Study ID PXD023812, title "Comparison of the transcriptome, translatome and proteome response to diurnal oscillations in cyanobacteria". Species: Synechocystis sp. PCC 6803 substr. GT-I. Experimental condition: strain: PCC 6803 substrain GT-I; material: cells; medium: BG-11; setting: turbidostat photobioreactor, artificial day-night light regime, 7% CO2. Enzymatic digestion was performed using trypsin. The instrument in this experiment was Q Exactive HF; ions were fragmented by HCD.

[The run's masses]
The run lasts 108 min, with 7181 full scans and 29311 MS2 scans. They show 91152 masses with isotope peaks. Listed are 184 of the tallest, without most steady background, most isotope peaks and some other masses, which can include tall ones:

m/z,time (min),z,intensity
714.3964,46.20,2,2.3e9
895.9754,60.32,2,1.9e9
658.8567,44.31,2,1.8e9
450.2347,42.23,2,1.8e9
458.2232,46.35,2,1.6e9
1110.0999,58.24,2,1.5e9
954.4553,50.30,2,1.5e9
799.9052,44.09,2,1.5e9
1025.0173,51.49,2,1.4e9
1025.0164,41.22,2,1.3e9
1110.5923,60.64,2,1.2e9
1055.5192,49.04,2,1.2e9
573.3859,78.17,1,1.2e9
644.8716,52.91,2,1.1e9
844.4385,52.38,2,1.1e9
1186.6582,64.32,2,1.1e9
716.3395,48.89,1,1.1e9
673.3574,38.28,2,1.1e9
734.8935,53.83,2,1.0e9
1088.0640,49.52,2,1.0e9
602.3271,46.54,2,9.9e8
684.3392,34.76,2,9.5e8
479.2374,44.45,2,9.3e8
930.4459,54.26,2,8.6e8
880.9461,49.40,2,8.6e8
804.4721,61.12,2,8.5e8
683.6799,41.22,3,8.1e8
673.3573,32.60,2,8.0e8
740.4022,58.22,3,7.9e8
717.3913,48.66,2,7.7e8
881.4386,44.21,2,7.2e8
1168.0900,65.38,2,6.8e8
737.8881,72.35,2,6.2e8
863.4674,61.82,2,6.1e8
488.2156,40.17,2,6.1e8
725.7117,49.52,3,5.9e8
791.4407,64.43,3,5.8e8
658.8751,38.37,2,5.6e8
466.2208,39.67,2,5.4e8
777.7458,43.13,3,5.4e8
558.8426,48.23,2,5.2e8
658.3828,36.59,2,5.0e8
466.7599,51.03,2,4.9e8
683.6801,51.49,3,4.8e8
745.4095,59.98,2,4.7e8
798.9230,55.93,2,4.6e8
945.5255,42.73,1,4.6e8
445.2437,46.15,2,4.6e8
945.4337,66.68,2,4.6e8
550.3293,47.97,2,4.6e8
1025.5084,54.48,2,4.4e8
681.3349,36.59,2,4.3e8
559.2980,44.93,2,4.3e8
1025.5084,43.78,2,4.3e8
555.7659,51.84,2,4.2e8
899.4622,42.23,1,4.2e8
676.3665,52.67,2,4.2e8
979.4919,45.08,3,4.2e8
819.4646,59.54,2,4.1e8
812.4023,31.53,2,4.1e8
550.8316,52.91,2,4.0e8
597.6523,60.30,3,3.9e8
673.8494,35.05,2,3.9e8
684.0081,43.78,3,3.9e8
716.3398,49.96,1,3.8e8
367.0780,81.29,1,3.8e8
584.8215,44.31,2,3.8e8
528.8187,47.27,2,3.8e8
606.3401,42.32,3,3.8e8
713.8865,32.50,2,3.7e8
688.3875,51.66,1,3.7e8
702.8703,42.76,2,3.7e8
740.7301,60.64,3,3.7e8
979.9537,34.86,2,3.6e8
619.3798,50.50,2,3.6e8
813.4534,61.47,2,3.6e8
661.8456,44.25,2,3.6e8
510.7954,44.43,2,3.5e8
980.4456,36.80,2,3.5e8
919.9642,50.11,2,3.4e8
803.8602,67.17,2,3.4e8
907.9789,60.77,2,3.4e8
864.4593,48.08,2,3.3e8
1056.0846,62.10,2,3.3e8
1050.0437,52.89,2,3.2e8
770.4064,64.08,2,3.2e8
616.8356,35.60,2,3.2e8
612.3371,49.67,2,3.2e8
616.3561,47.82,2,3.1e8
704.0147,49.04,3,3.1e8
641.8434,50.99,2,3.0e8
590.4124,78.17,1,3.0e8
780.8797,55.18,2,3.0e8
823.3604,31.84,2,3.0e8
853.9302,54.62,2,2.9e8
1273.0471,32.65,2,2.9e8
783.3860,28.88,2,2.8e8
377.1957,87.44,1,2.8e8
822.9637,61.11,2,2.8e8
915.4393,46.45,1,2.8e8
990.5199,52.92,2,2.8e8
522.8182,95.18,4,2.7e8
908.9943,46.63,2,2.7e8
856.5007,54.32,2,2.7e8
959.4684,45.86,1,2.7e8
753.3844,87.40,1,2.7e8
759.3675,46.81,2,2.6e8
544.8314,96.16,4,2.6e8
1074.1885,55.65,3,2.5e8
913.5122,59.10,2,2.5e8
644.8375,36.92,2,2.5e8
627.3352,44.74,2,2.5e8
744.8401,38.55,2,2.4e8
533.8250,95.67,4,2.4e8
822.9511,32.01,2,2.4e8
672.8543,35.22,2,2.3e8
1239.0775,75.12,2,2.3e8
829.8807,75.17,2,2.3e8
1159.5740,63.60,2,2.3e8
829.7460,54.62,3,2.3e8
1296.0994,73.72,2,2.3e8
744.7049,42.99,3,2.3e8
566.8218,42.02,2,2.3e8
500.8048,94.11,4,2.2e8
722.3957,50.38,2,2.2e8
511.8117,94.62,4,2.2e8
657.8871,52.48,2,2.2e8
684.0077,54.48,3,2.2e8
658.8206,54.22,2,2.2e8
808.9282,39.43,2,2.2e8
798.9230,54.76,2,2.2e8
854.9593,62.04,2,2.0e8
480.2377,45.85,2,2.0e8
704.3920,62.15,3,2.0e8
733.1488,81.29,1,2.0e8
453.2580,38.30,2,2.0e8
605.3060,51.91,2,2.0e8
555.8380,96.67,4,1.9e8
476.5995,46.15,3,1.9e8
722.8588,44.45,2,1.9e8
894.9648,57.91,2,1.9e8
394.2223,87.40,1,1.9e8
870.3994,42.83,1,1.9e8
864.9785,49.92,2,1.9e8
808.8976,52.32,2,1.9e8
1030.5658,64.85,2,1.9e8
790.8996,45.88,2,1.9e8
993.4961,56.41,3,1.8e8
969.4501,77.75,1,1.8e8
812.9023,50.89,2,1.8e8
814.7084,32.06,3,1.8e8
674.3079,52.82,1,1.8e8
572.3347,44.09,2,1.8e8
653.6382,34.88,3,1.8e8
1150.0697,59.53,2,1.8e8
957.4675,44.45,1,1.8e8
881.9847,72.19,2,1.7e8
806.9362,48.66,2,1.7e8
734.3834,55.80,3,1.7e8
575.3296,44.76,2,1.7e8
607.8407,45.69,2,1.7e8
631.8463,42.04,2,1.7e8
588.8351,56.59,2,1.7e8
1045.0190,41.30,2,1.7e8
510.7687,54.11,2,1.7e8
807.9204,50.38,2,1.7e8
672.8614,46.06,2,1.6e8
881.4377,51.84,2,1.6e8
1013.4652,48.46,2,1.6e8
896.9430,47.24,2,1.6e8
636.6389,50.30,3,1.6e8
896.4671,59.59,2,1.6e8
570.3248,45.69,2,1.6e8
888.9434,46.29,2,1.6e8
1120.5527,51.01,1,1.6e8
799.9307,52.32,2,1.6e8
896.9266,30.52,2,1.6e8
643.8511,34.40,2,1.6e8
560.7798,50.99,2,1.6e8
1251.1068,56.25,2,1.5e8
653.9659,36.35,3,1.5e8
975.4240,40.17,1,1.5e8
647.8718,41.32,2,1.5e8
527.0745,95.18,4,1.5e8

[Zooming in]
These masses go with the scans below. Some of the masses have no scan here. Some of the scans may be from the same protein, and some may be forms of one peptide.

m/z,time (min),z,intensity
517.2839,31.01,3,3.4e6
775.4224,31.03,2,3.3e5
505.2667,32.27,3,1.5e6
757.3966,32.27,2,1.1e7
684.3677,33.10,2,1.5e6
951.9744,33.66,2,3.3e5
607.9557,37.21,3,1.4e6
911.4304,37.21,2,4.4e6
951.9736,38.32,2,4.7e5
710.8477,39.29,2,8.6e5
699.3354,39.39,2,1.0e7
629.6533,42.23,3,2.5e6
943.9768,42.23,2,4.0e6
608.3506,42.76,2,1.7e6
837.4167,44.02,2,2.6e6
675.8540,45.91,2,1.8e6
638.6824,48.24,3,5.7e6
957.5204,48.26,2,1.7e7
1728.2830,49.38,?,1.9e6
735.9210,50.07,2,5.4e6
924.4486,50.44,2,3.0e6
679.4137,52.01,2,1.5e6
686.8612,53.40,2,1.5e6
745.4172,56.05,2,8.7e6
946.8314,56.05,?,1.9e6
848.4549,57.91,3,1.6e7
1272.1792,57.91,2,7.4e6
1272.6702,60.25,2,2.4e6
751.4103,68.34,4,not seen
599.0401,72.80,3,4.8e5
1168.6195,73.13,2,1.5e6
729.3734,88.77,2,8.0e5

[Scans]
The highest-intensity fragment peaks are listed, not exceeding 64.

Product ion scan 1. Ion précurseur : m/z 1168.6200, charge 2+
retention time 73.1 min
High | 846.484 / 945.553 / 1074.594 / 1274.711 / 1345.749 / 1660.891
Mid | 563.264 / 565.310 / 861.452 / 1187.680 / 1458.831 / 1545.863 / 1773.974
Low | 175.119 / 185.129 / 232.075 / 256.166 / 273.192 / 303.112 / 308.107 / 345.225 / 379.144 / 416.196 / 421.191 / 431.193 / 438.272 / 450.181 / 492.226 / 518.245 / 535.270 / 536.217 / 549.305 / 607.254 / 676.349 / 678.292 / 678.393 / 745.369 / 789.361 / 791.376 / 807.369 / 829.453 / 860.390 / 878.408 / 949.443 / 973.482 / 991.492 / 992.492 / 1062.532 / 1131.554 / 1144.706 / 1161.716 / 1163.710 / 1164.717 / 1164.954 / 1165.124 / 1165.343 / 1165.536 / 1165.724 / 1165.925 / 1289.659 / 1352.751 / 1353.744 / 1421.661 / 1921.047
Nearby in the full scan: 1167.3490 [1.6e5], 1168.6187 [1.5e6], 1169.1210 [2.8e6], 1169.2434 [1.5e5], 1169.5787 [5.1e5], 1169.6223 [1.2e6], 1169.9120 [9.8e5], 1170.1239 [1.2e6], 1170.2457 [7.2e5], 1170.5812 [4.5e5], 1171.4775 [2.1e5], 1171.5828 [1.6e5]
Peak identities:
175.119 y1
345.225 y3
565.310 y5
678.393 y6
846.484 y8
945.553 y9
1074.594 y10
1187.680 y11
1274.711 y12
1345.749 y13
1458.831 y14
1545.863 y15
1660.891 y16
1773.974 y17
1921.047 y18
185.129 b2
256.166 b3
416.196 b4
563.264 b5
676.349 b6
791.376 b7
878.408 b8
991.492 b9
1062.532 b10
829.453 y8-17
860.390 b8-18
973.482 b9-18
1131.554 b11-18
535.270 a5
232.075 int AC[Carbamidomethyl]
303.112 int AAC[Carbamidomethyl]
308.107 int C[Carbamidomethyl]F
379.144 int AC[Carbamidomethyl]F
421.191 int C[Carbamidomethyl]FL
450.181 int AAC[Carbamidomethyl]F
492.226 int AC[Carbamidomethyl]FL
536.217 int C[Carbamidomethyl]FLD
992.492 b9 13C
Peptide: LAAC[Carbamidomethyl]FLDSLASLEVPAIGYGIR
Match probability: 99%

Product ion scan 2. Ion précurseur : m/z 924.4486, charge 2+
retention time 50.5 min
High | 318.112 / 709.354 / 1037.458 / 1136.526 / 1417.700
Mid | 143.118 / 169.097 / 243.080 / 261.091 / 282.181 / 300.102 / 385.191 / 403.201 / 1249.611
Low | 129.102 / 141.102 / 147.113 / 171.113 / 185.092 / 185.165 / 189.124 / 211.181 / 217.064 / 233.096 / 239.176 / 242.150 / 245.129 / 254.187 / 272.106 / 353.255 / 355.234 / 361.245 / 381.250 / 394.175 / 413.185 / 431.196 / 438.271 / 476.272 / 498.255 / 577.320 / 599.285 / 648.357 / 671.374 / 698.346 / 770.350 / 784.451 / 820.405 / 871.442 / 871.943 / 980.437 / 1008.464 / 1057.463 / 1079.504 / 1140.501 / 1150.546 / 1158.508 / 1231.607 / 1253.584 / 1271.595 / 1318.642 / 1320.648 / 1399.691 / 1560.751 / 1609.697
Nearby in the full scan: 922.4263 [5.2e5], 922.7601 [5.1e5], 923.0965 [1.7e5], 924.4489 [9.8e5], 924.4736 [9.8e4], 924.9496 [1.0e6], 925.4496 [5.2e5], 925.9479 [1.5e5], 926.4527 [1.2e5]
Peak identities:
147.113 y1
361.245 y3
476.272 y4
577.320 y5
648.357 y6
820.405 y8
980.437 y9
1037.458 y10
1136.526 y11
1249.611 y12
1320.648 y13
1417.700 y14
709.354 y14^2
261.091 b2
318.112 b3
431.196 b4
599.285 b6
129.102 y1-18
1231.607 y12-18
1399.691 y14-18
243.080 b2-18
300.102 b3-18
413.185 b4-18
233.096 a2
403.201 a4
141.102 int PA-28
143.118 int GI-28
169.097 int PA
171.113 int GI
282.181 int IPA
381.250 int PAIV
438.271 int PAIVG
Peptide: EMGIPAIVGC[Carbamidomethyl]GDATDTIK
Match probability: 99%

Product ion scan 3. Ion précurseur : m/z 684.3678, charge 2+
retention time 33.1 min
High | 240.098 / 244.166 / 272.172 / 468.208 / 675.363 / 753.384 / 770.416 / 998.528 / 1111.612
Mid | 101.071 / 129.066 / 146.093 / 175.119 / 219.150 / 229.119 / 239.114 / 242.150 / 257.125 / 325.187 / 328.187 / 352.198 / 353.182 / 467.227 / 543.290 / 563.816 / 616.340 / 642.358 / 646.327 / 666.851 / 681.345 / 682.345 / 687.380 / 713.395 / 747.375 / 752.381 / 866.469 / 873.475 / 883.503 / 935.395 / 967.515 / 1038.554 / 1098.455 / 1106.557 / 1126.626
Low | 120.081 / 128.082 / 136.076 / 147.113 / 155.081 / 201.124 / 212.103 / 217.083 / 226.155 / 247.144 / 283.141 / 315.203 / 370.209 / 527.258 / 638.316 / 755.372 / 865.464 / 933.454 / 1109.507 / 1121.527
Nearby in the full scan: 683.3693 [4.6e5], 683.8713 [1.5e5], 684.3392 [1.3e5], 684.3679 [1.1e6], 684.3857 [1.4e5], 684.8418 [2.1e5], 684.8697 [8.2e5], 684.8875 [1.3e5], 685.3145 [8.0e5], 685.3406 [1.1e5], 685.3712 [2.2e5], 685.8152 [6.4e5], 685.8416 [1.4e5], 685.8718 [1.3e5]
Peak identities:
147.113 y1
244.166 y2
315.203 y3
543.290 y5
642.358 y6
713.395 y7
770.416 y8
883.503 y9
998.528 y10
1111.612 y11
257.125 b2
370.209 b3
226.155 y2-18
753.384 y8-17
866.469 y9-17
239.114 b2-18
240.098 b2-17
352.198 b3-18
353.182 b3-17
467.227 b4-18
468.208 b4-17
638.316 b6-17
1106.557 b11-18
101.071 a1
675.363 p-18^2
129.066 int GA
201.124 int ID-28
229.119 int ID
283.141 int NAP
Peptide: QQIDLGAVNNAPK
Match probability: 99%
Another precursor seems to contribute: IQPGVSVAPGSSIR [z=2] - y1 175.119, b2 242.150, y6 616.340, y7 687.380, y9 873.475, y12 1126.626

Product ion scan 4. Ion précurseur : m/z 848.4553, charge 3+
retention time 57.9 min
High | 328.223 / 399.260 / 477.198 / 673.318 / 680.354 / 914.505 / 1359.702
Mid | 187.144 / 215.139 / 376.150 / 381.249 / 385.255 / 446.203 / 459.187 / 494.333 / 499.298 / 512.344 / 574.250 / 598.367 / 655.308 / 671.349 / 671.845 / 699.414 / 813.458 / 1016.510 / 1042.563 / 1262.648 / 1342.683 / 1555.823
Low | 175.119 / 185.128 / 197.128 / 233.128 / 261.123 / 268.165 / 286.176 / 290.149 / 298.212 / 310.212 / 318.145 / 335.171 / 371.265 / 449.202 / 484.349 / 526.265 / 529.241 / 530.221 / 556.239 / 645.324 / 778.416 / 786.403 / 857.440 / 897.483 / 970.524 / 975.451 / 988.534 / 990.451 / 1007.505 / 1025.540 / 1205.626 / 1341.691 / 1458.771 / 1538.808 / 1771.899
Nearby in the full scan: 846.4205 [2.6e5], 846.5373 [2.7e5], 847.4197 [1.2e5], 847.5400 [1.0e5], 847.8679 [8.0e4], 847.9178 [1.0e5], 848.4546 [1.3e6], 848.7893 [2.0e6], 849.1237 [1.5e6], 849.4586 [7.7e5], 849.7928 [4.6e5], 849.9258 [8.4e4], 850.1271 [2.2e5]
Peak identities:
175.119 y1
385.255 y3
499.298 y4
598.367 y5
699.414 y6
813.458 y7
914.505 y8
1042.563 y9
1205.626 y10
1262.648 y11
1359.702 y12
680.354 y12^2
1458.771 y13
1555.823 y14
778.416 y14^2
1771.899 y16
1016.510 y18^2
215.139 b2
328.223 b3
399.260 b4
512.344 b5
988.534 b9
897.483 y8-17
1025.540 y9-17
1341.691 y12-18
1342.683 y12-17
671.349 y12-18^2
671.845 y12-17^2
1538.808 y14-17
1007.505 y18-18^2
197.128 b2-18
310.212 b3-18
381.249 b4-18
494.333 b5-18
970.524 b9-18
187.144 a2
371.265 a4
484.349 a5
185.128 int LA
233.128 int PY-28
261.123 int PY
298.212 int ILA
318.145 int PGY
376.150 int PYD
446.203 int PGYQ
477.198 int PYDT
574.250 int PYDTP
673.318 int PYDTPV
Peptide: TILAIPYDTPVPGYQTNTVNPLR
Match probability: 99%

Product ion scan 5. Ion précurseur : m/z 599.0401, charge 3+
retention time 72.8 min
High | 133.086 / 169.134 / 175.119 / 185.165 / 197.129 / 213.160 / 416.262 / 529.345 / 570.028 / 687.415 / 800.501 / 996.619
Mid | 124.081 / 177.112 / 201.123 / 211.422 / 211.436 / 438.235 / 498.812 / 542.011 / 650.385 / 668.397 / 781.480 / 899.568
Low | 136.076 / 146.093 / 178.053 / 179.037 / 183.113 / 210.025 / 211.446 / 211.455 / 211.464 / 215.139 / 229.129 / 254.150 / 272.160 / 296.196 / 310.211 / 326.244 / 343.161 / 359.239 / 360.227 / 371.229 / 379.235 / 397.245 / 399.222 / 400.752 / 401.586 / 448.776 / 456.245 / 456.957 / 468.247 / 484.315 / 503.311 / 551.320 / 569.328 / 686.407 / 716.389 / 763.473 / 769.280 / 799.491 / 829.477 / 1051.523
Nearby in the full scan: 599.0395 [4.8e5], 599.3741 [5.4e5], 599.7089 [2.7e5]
Peak identities:
175.119 y1
359.239 y3
416.262 y4
529.345 y5
687.415 y7
800.501 y8
400.752 y8^2
899.568 y9
996.619 y10
498.812 y10^2
213.160 b2
326.244 b3
484.315 b5
686.407 b7
799.491 b8
229.129 y2-17
668.397 b7-18
781.480 b8-18
185.165 a2
169.134 int PV-28
183.113 int LS-18
197.129 int PV
201.123 int LS
215.139 int TL
254.150 int LSA-18
272.160 int LSA
310.211 int LPV
371.229 int VLSA
397.245 int PVLS
Peptide: LVLSATTLPVLSALGLAR
Match probability: 99%

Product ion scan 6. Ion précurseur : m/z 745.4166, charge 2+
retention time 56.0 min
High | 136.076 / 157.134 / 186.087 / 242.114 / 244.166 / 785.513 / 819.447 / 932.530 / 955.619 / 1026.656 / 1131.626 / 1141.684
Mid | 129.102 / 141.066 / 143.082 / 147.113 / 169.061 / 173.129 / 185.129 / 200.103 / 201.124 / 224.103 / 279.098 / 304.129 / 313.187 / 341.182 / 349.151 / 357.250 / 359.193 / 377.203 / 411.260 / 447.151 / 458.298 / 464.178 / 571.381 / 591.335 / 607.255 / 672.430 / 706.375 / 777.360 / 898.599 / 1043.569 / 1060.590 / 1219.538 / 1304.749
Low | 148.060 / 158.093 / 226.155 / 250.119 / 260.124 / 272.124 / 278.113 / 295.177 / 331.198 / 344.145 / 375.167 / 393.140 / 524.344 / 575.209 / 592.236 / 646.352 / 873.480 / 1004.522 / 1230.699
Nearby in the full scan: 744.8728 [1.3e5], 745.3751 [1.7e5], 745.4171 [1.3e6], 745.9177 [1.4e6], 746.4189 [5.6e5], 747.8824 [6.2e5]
Peak identities:
147.113 y1
244.166 y2
357.250 y3
458.298 y4
571.381 y5
672.430 y6
785.513 y7
898.599 y8
955.619 y9
1026.656 y10
1141.684 y11
1304.749 y12
186.087 b2
349.151 b3
464.178 b4
592.236 b6
129.102 y1-18
226.155 y2-18
169.061 b2-17
447.151 b4-17
575.209 b6-17
158.093 a2
250.119 int NY-28
278.113 int NY
279.098 int YD
393.140 int NYD
136.076 Imm-Y
Peptide: ANYDAGILTLTLPK
Match probability: 99%

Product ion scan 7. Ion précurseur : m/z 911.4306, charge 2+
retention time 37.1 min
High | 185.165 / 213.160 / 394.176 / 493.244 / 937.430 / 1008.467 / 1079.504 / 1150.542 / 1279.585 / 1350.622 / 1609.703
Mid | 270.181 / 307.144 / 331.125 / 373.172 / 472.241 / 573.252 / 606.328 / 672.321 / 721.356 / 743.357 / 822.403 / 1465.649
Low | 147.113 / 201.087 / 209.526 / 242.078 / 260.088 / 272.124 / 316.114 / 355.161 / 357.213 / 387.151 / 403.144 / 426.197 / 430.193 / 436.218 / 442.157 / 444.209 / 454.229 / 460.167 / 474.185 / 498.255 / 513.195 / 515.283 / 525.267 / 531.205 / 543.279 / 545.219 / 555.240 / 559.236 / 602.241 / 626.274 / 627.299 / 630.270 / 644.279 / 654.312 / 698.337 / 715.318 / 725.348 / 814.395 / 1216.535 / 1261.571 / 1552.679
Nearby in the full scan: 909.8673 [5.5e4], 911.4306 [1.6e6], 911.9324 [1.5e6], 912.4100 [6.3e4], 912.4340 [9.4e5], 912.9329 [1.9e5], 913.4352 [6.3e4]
Peak identities:
147.113 y1
307.144 y2
394.176 y3
493.244 y4
606.328 y5
721.356 y6
822.403 y7
937.430 y8
1008.467 y9
1079.504 y10
1150.542 y11
1279.585 y12
1350.622 y13
1465.649 y14
1552.679 y15
1609.703 y16
213.160 b2
270.181 b3
357.213 b4
472.241 b5
543.279 b6
672.321 b7
743.357 b8
814.395 b9
1216.535 b13
1261.571 y12-18
454.229 b5-18
525.267 b6-18
654.312 b7-18
725.348 b8-18
185.165 a2
515.283 a6
201.087 int AE
242.078 int GSD-18
260.088 int GSD
272.124 int AEA
316.114 int DAE
331.125 int GSDA
373.172 int LGSD
387.151 int DAEA
403.144 int SDAE
Peptide: VLGSDAEAAADTDIVSC[Carbamidomethyl]K
Match probability: 99%

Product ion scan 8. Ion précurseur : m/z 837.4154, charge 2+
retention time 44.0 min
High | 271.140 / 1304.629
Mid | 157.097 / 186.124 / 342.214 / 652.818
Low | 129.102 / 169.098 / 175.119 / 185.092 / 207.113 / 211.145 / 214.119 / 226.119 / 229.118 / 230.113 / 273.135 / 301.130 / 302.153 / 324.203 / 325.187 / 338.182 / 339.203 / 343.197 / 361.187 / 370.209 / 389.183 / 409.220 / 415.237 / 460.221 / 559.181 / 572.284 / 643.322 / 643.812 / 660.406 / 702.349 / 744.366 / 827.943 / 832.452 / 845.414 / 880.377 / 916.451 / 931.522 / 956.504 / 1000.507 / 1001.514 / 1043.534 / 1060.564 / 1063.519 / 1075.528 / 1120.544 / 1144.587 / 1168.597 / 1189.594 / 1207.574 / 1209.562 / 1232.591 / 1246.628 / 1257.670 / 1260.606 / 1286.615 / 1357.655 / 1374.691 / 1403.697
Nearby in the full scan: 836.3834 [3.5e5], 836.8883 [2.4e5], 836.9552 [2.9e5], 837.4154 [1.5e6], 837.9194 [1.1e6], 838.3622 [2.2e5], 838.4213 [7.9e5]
Peak identities:
175.119 y1
338.182 y2
409.220 y3
572.284 y4
643.322 y5
744.366 y6
845.414 y7
916.451 y8
1063.519 y9
1120.544 y10
1207.574 y11
1304.629 y12
652.818 y12^2
1403.697 y13
702.349 y13^2
157.097 b2
271.140 b3
370.209 b4
1286.615 y12-18
643.812 y12-18^2
129.102 a2
342.214 a4
185.092 int PS
186.124 int VN-28
214.119 int VN
389.183 int PSGF
460.221 int PSGFA
Peptide: GVNVPSGFATTAYAYR
Match probability: 99%
Another precursor seems to contribute: VMALITSPVEEQQVK [z=2] - b3 302.153, b4 415.237, y8 956.504, y9 1043.534, y10 1144.587, y11 1257.670

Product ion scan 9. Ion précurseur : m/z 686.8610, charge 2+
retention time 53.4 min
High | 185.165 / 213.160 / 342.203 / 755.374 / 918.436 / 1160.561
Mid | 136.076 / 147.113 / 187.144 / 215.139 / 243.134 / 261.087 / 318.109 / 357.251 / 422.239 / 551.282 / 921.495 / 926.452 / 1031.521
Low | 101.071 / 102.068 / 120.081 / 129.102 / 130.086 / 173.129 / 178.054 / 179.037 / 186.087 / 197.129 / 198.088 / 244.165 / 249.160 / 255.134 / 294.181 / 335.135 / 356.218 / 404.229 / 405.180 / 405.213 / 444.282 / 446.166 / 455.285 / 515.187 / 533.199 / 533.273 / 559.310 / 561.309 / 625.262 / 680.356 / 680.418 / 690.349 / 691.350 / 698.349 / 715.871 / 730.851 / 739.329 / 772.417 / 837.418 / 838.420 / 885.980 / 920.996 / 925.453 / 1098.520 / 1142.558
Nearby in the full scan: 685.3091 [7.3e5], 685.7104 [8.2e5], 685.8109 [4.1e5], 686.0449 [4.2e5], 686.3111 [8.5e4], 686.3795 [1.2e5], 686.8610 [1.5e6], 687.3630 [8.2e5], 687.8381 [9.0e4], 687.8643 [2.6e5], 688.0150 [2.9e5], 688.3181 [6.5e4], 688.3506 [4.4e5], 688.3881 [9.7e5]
Peak identities:
147.113 y1
294.181 y2
422.239 y3
551.282 y4
698.349 y5
755.374 y6
918.436 y7
1031.521 y8
1160.561 y9
213.160 b2
342.203 b3
455.285 b4
129.102 y1-18
130.086 y1-17
404.229 y3-18
405.213 y3-17
533.273 y4-18
1142.558 y9-18
185.165 a2
215.139 int IE-28
243.134 int IE
356.218 int IEI
405.180 int FEQ
101.071 Imm-Q
120.081 Imm-F
136.076 Imm-Y
Peptide: VIEIYGFEQFK
Match probability: 99%

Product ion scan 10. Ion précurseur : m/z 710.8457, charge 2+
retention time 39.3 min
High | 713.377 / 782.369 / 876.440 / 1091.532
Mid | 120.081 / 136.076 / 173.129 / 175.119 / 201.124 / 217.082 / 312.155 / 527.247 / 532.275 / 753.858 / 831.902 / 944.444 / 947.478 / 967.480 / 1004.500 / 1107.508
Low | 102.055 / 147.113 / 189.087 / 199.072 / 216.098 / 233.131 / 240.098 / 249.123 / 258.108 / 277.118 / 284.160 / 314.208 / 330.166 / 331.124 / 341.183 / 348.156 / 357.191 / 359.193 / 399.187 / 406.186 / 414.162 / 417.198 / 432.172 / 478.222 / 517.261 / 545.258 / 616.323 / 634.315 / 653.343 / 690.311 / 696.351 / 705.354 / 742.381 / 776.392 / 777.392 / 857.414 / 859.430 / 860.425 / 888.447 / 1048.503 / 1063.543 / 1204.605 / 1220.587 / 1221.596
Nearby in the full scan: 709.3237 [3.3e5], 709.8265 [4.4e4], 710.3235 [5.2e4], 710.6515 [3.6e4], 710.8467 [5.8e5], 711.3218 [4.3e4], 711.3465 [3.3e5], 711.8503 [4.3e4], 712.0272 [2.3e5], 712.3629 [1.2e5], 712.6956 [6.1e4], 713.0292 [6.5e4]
Peak identities:
175.119 y1
406.186 y3
616.323 y5
713.377 y6
357.191 y6^2
876.440 y7
947.478 y8
1004.500 y9
1091.532 y10
1204.605 y11
217.082 b2
330.166 b3
417.198 b4
545.258 b6
696.351 y6-17
199.072 b2-18
312.155 b3-18
399.187 b4-18
527.247 b6-18
690.311 b7-18
189.087 a2
517.261 a6
173.129 int IS-28
201.124 int IS
216.098 int SGA
359.193 int TISG
136.076 Imm-Y
Peptide: DTISGAYPPIAC[Carbamidomethyl]R
Match probability: 99%

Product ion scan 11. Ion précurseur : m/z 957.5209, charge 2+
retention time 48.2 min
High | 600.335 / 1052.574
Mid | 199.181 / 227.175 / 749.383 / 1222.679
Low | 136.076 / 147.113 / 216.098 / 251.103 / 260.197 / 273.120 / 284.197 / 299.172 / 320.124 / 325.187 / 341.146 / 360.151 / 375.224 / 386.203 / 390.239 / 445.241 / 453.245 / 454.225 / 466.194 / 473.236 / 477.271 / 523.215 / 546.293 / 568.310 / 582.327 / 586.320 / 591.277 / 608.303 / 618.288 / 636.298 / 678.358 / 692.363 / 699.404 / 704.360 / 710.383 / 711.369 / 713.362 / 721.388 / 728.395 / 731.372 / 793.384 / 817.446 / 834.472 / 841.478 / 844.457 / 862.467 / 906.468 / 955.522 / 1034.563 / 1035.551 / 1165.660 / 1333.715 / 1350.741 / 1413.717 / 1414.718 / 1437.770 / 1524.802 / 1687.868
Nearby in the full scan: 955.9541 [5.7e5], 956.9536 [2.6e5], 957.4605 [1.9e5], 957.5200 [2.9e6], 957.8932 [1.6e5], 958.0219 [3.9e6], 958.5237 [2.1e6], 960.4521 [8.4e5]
Peak identities:
147.113 y1
260.197 y2
375.224 y3
600.335 y5
728.395 y6
841.478 y7
955.522 y8
1052.574 y9
1165.660 y10
1222.679 y11
1350.741 y12
1437.770 y13
1524.802 y14
1687.868 y15
227.175 b2
390.239 b3
477.271 b4
692.363 b6
749.383 b7
862.467 b8
582.327 y5-18
710.383 y6-18
711.369 y6-17
1034.563 y9-18
1035.551 y9-17
1333.715 y12-17
546.293 b5-18
731.372 b7-18
844.457 b8-18
199.181 a2
721.388 a7
834.472 a8
216.098 int SQ
251.103 int YS
273.120 int SQG
299.172 int QGI
325.187 int IPN
341.146 int PQD
360.151 int SSQG
386.203 int SQGI
453.245 int PNLQ
466.194 int YSSQ
678.358 int PNLQPQ
136.076 Imm-Y
Peptide: LIYSSQGIPNLQPQDLK
Match probability: 99%

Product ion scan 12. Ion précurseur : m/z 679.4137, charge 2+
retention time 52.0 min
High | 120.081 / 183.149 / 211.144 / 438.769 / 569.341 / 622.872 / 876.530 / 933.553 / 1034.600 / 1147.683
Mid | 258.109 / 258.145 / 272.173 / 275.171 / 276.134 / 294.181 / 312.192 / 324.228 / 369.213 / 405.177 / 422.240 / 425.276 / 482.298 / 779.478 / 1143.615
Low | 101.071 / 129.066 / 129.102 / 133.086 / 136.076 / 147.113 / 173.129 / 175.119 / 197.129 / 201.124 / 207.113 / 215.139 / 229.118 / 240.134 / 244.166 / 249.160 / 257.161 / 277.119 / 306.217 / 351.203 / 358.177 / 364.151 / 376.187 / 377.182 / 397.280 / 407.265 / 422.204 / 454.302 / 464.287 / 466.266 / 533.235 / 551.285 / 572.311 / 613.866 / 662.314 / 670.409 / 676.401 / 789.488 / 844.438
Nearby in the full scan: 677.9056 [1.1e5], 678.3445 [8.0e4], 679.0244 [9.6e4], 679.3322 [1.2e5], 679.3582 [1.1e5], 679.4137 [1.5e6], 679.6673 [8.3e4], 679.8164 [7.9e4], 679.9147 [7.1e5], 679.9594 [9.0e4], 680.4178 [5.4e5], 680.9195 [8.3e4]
Peak identities:
175.119 y1
272.173 y2
569.341 y5
779.478 y7
876.530 y8
438.769 y8^2
933.553 y9
1034.600 y10
1147.683 y11
622.872 y12^2
211.144 b2
324.228 b3
425.276 b4
482.298 b5
676.401 b7
789.488 b8
613.866 y12-18^2
306.217 b3-18
407.265 b4-18
464.287 b5-18
183.149 a2
397.280 a4
454.302 a5
670.409 p-18^2
173.129 int SL-28
197.129 int IT-18
201.124 int SL
215.139 int IT
294.181 int PIT-18
312.192 int PIT
369.213 int PITG
466.266 int PITGP
Peptide: LPITGPPIPSLPR
Match probability: 99%

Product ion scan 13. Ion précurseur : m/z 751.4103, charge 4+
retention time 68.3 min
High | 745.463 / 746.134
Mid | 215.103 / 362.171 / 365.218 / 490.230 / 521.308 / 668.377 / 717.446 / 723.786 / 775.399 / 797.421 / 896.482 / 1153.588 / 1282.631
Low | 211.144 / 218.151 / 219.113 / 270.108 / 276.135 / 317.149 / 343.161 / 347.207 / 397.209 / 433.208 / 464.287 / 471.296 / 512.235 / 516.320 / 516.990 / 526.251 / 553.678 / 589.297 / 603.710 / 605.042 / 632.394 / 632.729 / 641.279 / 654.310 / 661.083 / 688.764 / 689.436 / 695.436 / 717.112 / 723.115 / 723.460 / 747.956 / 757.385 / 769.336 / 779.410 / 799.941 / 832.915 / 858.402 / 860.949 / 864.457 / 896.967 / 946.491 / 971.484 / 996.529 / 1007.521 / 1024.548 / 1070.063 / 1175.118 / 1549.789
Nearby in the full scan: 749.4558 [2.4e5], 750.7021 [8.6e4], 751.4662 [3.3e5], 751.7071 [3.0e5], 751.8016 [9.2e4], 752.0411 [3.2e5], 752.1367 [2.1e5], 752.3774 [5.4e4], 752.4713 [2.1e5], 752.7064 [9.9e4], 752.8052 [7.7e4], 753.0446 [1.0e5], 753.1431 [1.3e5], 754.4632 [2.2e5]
Peak identities:
860.949 y16^2
896.482 y17^2
996.529 y19^2
1070.063 y20^2
1175.118 y22^2
Peptide: ALLADGLPIFSLAQSRPSLDDVYLAATGK
Match probability: 60%

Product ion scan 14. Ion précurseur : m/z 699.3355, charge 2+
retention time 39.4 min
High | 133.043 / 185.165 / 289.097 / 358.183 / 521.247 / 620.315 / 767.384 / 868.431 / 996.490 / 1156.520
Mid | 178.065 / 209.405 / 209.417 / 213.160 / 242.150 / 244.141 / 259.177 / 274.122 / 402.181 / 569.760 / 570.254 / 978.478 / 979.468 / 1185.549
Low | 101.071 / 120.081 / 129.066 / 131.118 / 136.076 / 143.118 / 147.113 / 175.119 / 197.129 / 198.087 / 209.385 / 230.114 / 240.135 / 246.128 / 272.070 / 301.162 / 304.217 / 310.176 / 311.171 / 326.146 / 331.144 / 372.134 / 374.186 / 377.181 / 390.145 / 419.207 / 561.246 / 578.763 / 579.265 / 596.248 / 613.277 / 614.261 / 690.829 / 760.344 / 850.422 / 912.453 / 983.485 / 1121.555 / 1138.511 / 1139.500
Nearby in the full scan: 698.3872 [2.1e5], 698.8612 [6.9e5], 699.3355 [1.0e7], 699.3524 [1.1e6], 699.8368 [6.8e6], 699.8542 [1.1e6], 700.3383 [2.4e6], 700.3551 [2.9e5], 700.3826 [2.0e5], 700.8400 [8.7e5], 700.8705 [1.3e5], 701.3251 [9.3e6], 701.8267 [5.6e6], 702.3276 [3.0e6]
Peak identities: none made
Peptide: unidentified

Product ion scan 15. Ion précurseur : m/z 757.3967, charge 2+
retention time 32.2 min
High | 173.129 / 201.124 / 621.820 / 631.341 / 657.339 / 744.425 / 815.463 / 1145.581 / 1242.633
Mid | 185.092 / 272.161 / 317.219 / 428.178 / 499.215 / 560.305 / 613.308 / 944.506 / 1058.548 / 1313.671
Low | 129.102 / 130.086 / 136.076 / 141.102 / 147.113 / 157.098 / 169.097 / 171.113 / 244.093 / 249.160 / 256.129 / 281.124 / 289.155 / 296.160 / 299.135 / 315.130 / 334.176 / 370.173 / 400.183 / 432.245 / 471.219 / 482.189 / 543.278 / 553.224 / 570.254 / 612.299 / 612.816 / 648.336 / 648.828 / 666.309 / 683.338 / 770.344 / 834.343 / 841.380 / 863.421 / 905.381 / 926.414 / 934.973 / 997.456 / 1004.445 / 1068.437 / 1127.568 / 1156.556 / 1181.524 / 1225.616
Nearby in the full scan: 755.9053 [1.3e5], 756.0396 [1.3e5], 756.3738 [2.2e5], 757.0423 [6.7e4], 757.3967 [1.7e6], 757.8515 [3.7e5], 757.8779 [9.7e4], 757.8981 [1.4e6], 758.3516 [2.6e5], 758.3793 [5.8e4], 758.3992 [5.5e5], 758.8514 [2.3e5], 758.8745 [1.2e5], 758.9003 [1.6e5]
Peak identities:
147.113 y1
317.219 y3
432.245 y4
560.305 y5
631.341 y6
744.425 y7
815.463 y8
944.506 y9
1058.548 y10
1145.581 y11
1242.633 y12
621.820 y12^2
1313.671 y13
657.339 y13^2
201.124 b2
272.161 b3
129.102 y1-18
130.086 y1-17
543.278 y5-17
1127.568 y11-18
1225.616 y12-17
612.816 y12-18^2
613.308 y12-17^2
648.336 y13-18^2
648.828 y13-17^2
173.129 a2
141.102 int AP-28
157.098 int PS-28
169.097 int AP
171.113 int VA
185.092 int PS
244.093 int NE
256.129 int APS
281.124 int PSN-18
299.135 int PSN
315.130 int NEA
370.173 int APSN
428.178 int PSNE
499.215 int PSNEA
612.299 int PSNEAL
Peptide: TVAPSNEALAQDGLK
Match probability: 99%

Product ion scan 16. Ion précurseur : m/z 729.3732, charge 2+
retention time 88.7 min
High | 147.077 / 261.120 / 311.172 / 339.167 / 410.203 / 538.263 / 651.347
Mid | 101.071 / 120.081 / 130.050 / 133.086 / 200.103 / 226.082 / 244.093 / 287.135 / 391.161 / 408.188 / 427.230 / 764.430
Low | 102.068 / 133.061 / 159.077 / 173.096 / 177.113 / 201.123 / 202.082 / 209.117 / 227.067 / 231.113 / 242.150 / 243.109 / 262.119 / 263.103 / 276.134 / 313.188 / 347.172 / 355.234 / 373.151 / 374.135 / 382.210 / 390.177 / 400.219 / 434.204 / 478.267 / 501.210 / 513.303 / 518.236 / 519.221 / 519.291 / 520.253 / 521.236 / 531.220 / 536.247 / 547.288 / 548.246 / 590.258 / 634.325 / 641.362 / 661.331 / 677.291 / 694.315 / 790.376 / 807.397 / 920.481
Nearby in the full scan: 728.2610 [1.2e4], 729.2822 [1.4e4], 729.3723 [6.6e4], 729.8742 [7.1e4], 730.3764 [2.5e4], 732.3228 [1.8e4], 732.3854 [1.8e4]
Peak identities:
147.077 y1
261.120 y2
408.188 y3
536.247 y4
694.315 y6
807.397 y7
920.481 y8
226.082 b2
339.167 b3
410.203 b4
538.263 b5
651.347 b6
764.430 b7
130.050 y1-17
243.109 y2-18
244.093 y2-17
390.177 y3-18
391.161 y3-17
518.236 y4-18
519.221 y4-17
590.258 y5-17
677.291 y6-17
790.376 y7-17
520.253 b5-18
521.236 b5-17
634.325 b6-17
311.172 a3
382.210 a4
159.077 int SA
200.103 int AQ
201.123 int LS
242.150 int QL
262.119 int FN
276.134 int QF
287.135 int SAQ
313.188 int LAQ
347.172 int AQF
355.234 int QLL
400.219 int LSAQ
427.230 int NLAQ
434.204 int SAQF
101.071 Imm-Q
120.081 Imm-F
Peptide: [Gln->pyro-Glu]-QNLAQLLSAQFNQ
Match probability: 99%

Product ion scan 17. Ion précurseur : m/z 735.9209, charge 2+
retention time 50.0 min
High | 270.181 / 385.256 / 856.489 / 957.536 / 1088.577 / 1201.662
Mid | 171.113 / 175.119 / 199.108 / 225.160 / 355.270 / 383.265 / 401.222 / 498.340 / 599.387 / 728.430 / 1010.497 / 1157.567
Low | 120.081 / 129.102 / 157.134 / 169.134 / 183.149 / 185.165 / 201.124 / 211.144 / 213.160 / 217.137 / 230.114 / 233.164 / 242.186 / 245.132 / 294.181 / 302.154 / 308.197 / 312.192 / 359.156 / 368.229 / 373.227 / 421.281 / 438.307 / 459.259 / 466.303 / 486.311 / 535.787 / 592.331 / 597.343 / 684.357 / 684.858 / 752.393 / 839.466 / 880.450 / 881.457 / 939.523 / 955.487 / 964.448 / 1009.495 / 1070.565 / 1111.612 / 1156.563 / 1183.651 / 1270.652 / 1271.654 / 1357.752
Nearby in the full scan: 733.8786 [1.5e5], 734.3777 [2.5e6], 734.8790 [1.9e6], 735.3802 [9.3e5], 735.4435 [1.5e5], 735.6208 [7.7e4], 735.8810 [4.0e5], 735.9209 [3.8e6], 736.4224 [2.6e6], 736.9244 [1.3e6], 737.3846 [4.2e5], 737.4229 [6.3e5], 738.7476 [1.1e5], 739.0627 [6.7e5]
Peak identities:
175.119 y1
385.256 y3
498.340 y4
599.387 y5
728.430 y6
856.489 y7
957.536 y8
1088.577 y9
1201.662 y10
1357.752 y12
171.113 b2
270.181 b3
383.265 b4
368.229 y3-17
839.466 y7-17
939.523 y8-18
1070.565 y9-18
535.787 y9-18^2
592.331 y10-18^2
597.343 b6-18
955.487 b9-18
242.186 a3
355.270 a4
183.149 int LP-28
185.165 int VI-28
211.144 int LP
213.160 int VI
217.137 int IM-28
230.114 int TQ
245.132 int IM
359.156 int TQE
401.222 int GVIM
Peptide: LGVIMTQETLPIR
Match probability: 99%
Another precursor seems to contribute: TPIFEQTSLFER [z=2] - b2 199.108, b3 312.192, b4 459.259, y6 752.393, y7 880.450, y8 1009.495, y9 1156.563

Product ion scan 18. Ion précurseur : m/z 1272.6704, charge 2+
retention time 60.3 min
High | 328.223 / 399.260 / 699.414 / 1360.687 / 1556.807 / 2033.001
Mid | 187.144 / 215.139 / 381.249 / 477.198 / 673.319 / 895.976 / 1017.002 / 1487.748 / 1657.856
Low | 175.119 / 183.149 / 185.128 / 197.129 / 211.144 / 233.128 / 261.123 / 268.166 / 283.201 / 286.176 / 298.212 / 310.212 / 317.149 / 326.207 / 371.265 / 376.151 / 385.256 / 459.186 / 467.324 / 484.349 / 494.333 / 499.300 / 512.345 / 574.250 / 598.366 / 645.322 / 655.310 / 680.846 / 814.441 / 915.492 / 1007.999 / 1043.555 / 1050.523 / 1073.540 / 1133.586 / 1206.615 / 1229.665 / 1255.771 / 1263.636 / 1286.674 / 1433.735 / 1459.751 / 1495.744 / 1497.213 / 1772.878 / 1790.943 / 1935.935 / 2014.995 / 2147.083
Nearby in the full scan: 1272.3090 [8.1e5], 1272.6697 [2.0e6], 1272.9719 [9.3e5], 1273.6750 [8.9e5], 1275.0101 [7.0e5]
Compared with scan 4, the neutral mass is about 0.98 Da heavier. Recurring here: that scan's b3, b4, b5, y1, y3, y4, y5 and y6. Shifted by that mass: scan 4's y7 to 814.441, y8 to 915.492, y9 to 1043.555, y10 to 1206.615, y11 to 1263.636.
Peak identities:
175.119 y1
385.256 y3
499.300 y4
598.366 y5
699.414 y6
814.441 y7
915.492 y8
1043.555 y9
1206.615 y10
1263.636 y11
1360.687 y12
680.846 y12^2
1459.751 y13
1556.807 y14
1657.856 y15
1772.878 y16
1935.935 y17
2033.001 y18
1017.002 y18^2
1073.540 y19^2
215.139 b2
328.223 b3
399.260 b4
512.345 b5
2014.995 y18-18
1007.999 y18-18^2
197.129 b2-18
310.212 b3-18
381.249 b4-18
494.333 b5-18
187.144 a2
371.265 a4
484.349 a5
183.149 int IP-28
185.128 int LA
211.144 int IP
233.128 int PY-28
261.123 int PY
298.212 int ILA
376.151 int PYD
477.198 int PYDT
574.250 int PYDTP
673.319 int PYDTPV
Peptide: TILAIPYDTPVPGYQTN[Deamidated]TVNPLR
Match probability: 99%

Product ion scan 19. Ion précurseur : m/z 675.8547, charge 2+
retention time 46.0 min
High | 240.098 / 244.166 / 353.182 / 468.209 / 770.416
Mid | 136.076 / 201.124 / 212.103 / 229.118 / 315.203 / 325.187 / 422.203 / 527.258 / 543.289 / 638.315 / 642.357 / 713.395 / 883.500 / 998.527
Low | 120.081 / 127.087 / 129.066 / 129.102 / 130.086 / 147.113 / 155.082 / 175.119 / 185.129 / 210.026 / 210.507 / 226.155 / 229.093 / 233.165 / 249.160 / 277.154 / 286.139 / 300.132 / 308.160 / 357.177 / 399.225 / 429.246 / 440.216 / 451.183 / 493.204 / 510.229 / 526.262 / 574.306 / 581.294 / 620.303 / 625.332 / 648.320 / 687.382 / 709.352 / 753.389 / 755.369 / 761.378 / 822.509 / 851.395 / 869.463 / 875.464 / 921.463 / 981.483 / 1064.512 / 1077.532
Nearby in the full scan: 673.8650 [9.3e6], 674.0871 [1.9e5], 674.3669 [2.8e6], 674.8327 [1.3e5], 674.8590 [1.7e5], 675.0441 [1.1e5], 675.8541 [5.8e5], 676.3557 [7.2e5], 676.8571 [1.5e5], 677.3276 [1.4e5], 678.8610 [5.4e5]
Compared with scan 3, this peptide measures about 17.03 Da lighter. Recurring here: scan 3's y2, y3, y5, y6, y7, y8, y9 and y10. Shifted by that mass: that scan's b2 to 240.098, b3 to 353.182.
Peak identities:
147.113 y1
244.166 y2
315.203 y3
429.246 y4
543.289 y5
642.357 y6
713.395 y7
770.416 y8
883.500 y9
998.527 y10
240.098 b2
353.182 b3
468.209 b4
581.294 b5
638.315 b6
709.352 b7
129.102 y1-18
130.086 y1-17
226.155 y2-18
526.262 y5-17
625.332 y6-17
753.389 y8-17
451.183 b4-17
620.303 b6-18
212.103 a2
325.187 a3
440.216 a4
129.066 int GA
201.124 int ID-28
229.093 int NN
229.118 int ID
286.139 int DLG
300.132 int NNA
357.177 int QID
399.225 int IDLG
Peptide: [Gln->pyro-Glu]-QQIDLGAVNNAPK
Match probability: 99%

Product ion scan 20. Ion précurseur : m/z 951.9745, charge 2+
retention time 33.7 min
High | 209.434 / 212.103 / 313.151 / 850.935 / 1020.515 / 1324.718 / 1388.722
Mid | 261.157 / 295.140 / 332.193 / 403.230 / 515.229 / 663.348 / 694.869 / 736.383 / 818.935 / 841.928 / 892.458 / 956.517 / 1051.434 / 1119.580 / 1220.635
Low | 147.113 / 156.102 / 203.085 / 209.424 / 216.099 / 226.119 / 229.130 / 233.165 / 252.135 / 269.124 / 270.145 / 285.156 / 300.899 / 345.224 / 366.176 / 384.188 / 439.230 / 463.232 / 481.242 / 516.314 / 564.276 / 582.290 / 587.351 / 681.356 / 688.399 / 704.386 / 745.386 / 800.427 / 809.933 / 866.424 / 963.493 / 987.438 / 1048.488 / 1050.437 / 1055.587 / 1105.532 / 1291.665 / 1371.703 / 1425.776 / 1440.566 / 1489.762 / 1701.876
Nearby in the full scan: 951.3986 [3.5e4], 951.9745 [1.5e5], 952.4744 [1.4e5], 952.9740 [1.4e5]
Peak identities:
147.113 y1
261.157 y2
332.193 y3
403.230 y4
516.314 y5
587.351 y6
688.399 y7
892.458 y9
963.493 y10
1020.515 y11
1119.580 y12
1220.635 y13
1291.665 y14
1388.722 y15
694.869 y15^2
1489.762 y16
745.386 y16^2
850.935 y18^2
203.085 b2
515.229 b5
956.517 y11-64
1055.587 y12-64
1324.718 y15-64
1371.703 y15-17
1425.776 y16-64
736.383 y16-18^2
818.935 y18-64^2
841.928 y18-18^2
212.103 int PN
216.099 int NT
252.135 int TPA-18
270.145 int TPA
285.156 int VGAG
295.140 int PNT-18
313.151 int PNT
384.188 int NTPA
481.242 int PNTPA
582.290 int PNTPAT
Peptide: AMPNTPATVGAGM[Oxidation]TAIAANK
Match probability: 99%

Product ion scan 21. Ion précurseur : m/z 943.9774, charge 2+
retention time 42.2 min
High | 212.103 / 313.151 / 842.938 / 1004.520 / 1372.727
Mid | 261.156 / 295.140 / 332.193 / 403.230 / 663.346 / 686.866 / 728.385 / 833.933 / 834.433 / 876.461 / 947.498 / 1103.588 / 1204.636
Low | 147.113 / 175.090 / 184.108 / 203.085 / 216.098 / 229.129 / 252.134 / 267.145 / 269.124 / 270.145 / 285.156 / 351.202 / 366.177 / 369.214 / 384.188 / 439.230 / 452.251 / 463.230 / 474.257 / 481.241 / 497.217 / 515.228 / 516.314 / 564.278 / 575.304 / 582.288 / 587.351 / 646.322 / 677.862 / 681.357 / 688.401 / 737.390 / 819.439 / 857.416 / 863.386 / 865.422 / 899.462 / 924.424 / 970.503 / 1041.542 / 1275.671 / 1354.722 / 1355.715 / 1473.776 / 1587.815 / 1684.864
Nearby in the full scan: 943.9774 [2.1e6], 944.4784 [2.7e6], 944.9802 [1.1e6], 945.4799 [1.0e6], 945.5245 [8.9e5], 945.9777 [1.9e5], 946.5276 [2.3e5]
Against scan 20, this peptide measures about 15.99 Da lighter. The peaks in common include that scan's b5, y1, y2, y3, y4, y5, y6 and y7. Shifted by that mass: that scan's y9 to 876.461, y10 to 947.498, y11 to 1004.520, y12 to 1103.588, y13 to 1204.636.
Peak identities:
147.113 y1
261.156 y2
332.193 y3
403.230 y4
516.314 y5
587.351 y6
688.401 y7
819.439 y8
876.461 y9
947.498 y10
474.257 y10^2
1004.520 y11
1103.588 y12
1204.636 y13
1275.671 y14
1372.727 y15
686.866 y15^2
1473.776 y16
737.390 y16^2
1587.815 y17
1684.864 y18
842.938 y18^2
203.085 b2
515.228 b5
1354.722 y15-18
677.862 y15-18^2
728.385 y16-18^2
833.933 y18-18^2
834.433 y18-17^2
497.217 b5-18
865.422 b9-18
175.090 a2
184.108 int PN-28
212.103 int PN
216.098 int NT
252.134 int TPA-18
270.145 int TPA
285.156 int VGAG
295.140 int PNT-18
313.151 int PNT
369.214 int PATV
384.188 int NTPA
481.241 int PNTPA
582.288 int PNTPAT
1355.715 y15-18 13C
Peptide: AMPNTPATVGAGMTAIAANK
Match probability: 99%

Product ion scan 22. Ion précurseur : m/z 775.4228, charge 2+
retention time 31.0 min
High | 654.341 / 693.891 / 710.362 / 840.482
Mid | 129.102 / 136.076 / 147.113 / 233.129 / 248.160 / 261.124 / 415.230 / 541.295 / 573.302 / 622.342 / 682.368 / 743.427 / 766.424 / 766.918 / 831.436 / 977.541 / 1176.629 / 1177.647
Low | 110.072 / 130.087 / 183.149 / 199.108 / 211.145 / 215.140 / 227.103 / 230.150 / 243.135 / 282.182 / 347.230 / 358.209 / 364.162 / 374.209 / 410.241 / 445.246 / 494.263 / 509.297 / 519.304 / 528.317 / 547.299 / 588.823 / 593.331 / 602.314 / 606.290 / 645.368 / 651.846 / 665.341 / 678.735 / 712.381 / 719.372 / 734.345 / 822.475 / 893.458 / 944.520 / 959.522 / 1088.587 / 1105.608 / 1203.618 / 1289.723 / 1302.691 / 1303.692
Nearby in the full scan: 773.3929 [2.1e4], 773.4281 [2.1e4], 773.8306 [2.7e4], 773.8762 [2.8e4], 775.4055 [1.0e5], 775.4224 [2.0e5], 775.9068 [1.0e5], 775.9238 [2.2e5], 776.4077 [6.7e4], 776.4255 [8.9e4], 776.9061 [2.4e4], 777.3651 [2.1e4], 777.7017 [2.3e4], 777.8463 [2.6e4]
Peak identities:
147.113 y1
248.160 y2
347.230 y3
743.427 y7
840.482 y8
977.541 y9
1105.608 y10
1176.629 y11
588.823 y11^2
1289.723 y12
645.368 y12^2
693.891 y13^2
261.124 b2
374.209 b3
445.246 b4
573.302 b5
710.362 b6
1203.618 b11
602.314 b11^2
1302.691 b12
651.846 b12^2
129.102 y1-18
130.087 y1-17
230.150 y2-18
822.475 y8-18
959.522 y9-18
1088.587 y10-17
233.129 a2
682.368 a6
766.424 p-18^2
766.918 p-17^2
183.149 int PI-28
211.145 int PI
282.182 int PIA
410.241 int PIAQ
494.263 int PPLGE
547.299 int PIAQH
593.331 int PPLGEV
110.072 Imm-H
136.076 Imm-Y
1303.692 b12 13C
Peptide: YPIAQHPPLGEVTK
Match probability: 99%

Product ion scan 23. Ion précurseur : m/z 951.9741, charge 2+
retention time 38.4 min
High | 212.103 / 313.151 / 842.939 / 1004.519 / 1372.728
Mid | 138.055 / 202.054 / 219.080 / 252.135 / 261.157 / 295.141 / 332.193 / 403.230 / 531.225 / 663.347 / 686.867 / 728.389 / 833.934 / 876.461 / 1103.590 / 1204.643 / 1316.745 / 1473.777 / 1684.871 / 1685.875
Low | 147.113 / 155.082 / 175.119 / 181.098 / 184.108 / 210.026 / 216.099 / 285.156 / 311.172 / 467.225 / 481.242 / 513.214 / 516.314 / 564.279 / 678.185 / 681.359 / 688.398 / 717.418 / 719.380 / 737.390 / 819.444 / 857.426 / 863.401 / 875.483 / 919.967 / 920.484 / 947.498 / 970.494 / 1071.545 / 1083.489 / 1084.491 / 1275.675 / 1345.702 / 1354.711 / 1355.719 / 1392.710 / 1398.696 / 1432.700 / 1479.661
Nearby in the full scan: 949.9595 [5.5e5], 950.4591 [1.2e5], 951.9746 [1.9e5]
The same precursor as scan 20, but 5 min later. A modification may sit on another residue here, which would move the fragments between the two sites. Recurring here: that scan's y1, y2, y3, y4, y5 and y7.
Peak identities:
147.113 y1
261.157 y2
332.193 y3
403.230 y4
516.314 y5
688.398 y7
819.444 y8
876.461 y9
947.498 y10
1004.519 y11
1103.590 y12
1204.643 y13
1275.675 y14
1372.728 y15
686.867 y15^2
1473.777 y16
737.390 y16^2
1684.871 y18
842.939 y18^2
219.080 b2
531.225 b5
1354.711 y15-18
728.389 y16-18^2
833.934 y18-18^2
155.082 b2-64
252.135 b3-64
467.225 b5-64
513.214 b5-18
564.279 b6-64
184.108 int PN-28
212.103 int PN
216.099 int NT
285.156 int VGAG
295.141 int PNT-18
313.151 int PNT
481.242 int PNTPA
1355.719 y15-18 13C
1685.875 y18 13C
Peptide: AM[Oxidation]PNTPATVGAGMTAIAANK
Match probability: 99%

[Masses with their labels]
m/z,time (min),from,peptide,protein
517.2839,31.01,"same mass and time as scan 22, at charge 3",YPIAQHPPLGEVTK,zam
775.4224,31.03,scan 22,YPIAQHPPLGEVTK,zam
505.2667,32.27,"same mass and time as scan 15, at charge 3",TVAPSNEALAQDGLK,sll1304
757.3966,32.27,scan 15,TVAPSNEALAQDGLK,sll1304
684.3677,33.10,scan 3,QQIDLGAVNNAPK,zam
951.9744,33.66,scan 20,AMPNTPATVGAGM[Oxidation]TAIAANK,proC
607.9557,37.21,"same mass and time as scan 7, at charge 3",VLGSDAEAAADTDIVSC[Carbamidomethyl]K,zam
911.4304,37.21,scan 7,VLGSDAEAAADTDIVSC[Carbamidomethyl]K,zam
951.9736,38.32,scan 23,AM[Oxidation]PNTPATVGAGMTAIAANK,proC
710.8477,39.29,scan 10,DTISGAYPPIAC[Carbamidomethyl]R,Sll0188 protein (Q55762)
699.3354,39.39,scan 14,not assigned,-
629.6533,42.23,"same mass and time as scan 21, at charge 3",AMPNTPATVGAGMTAIAANK,proC
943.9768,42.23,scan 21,AMPNTPATVGAGMTAIAANK,proC
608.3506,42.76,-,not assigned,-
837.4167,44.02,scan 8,GVNVPSGFATTAYAYR,ppsA
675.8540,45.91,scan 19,[Gln->pyro-Glu]-QQIDLGAVNNAPK,zam
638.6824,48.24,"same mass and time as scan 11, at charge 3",LIYSSQGIPNLQPQDLK,Activator of photopigment and puc expression (P74295)
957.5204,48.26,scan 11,LIYSSQGIPNLQPQDLK,Activator of photopigment and puc expression (P74295)
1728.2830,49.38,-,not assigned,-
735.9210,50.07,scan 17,LGVIMTQETLPIR,zam
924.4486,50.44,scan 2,EMGIPAIVGC[Carbamidomethyl]GDATDTIK,ppsA
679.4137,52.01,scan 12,LPITGPPIPSLPR,Sll0188 protein (Q55762)
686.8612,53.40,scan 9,VIEIYGFEQFK,Slr1076 protein (P72911)
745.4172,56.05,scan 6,ANYDAGILTLTLPK,hsp17
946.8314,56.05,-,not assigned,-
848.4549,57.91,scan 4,TILAIPYDTPVPGYQTNTVNPLR,glgP
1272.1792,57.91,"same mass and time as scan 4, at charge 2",TILAIPYDTPVPGYQTNTVNPLR,glgP
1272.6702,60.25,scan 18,TILAIPYDTPVPGYQTN[Deamidated]TVNPLR,glgP
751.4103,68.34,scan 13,ALLADGLPIFSLAQSRPSLDDVYLAATGK (uncertain),"ABC transporter (Q55619), if the peptide is right"
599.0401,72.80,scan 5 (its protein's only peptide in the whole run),LVLSATTLPVLSALGLAR,Ssr1951 protein (P74255) (rests on one peptide)
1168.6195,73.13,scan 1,LAAC[Carbamidomethyl]FLDSLASLEVPAIGYGIR,glgP
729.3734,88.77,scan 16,[Gln->pyro-Glu]-QNLAQLLSAQFNQ,Slr1076 protein (P72911)

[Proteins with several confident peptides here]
- Scans 1, 4 and 18: 2 peptides of Alpha-1,4 glucan phosphorylase (glgP, P73546). These scans cover residues 153-174 and 239-261 of its 855 residues.
- Scans 2 and 8: 2 peptides of Phosphoenolpyruvate synthase (ppsA, Q55905). These scans cover residues 51-66 and 449-466 of its 818 residues.
- Scans 3, 7, 17, 19 and 22: 4 peptides of Acetazolamide conferring resistance protein zam (zam, Q46363). These scans cover residues 184-215, 432-444 and 729-741 of its 782 residues.
- Scans 9 and 16: 2 peptides of Slr1076 protein (slr1076, P72911). These scans cover residues 358-381 of its 381 residues.
- Scans 10 and 12: 2 peptides of Sll0188 protein (sll0188, Q55762). These scans cover residues 164-176 and 268-280 of its 501 residues.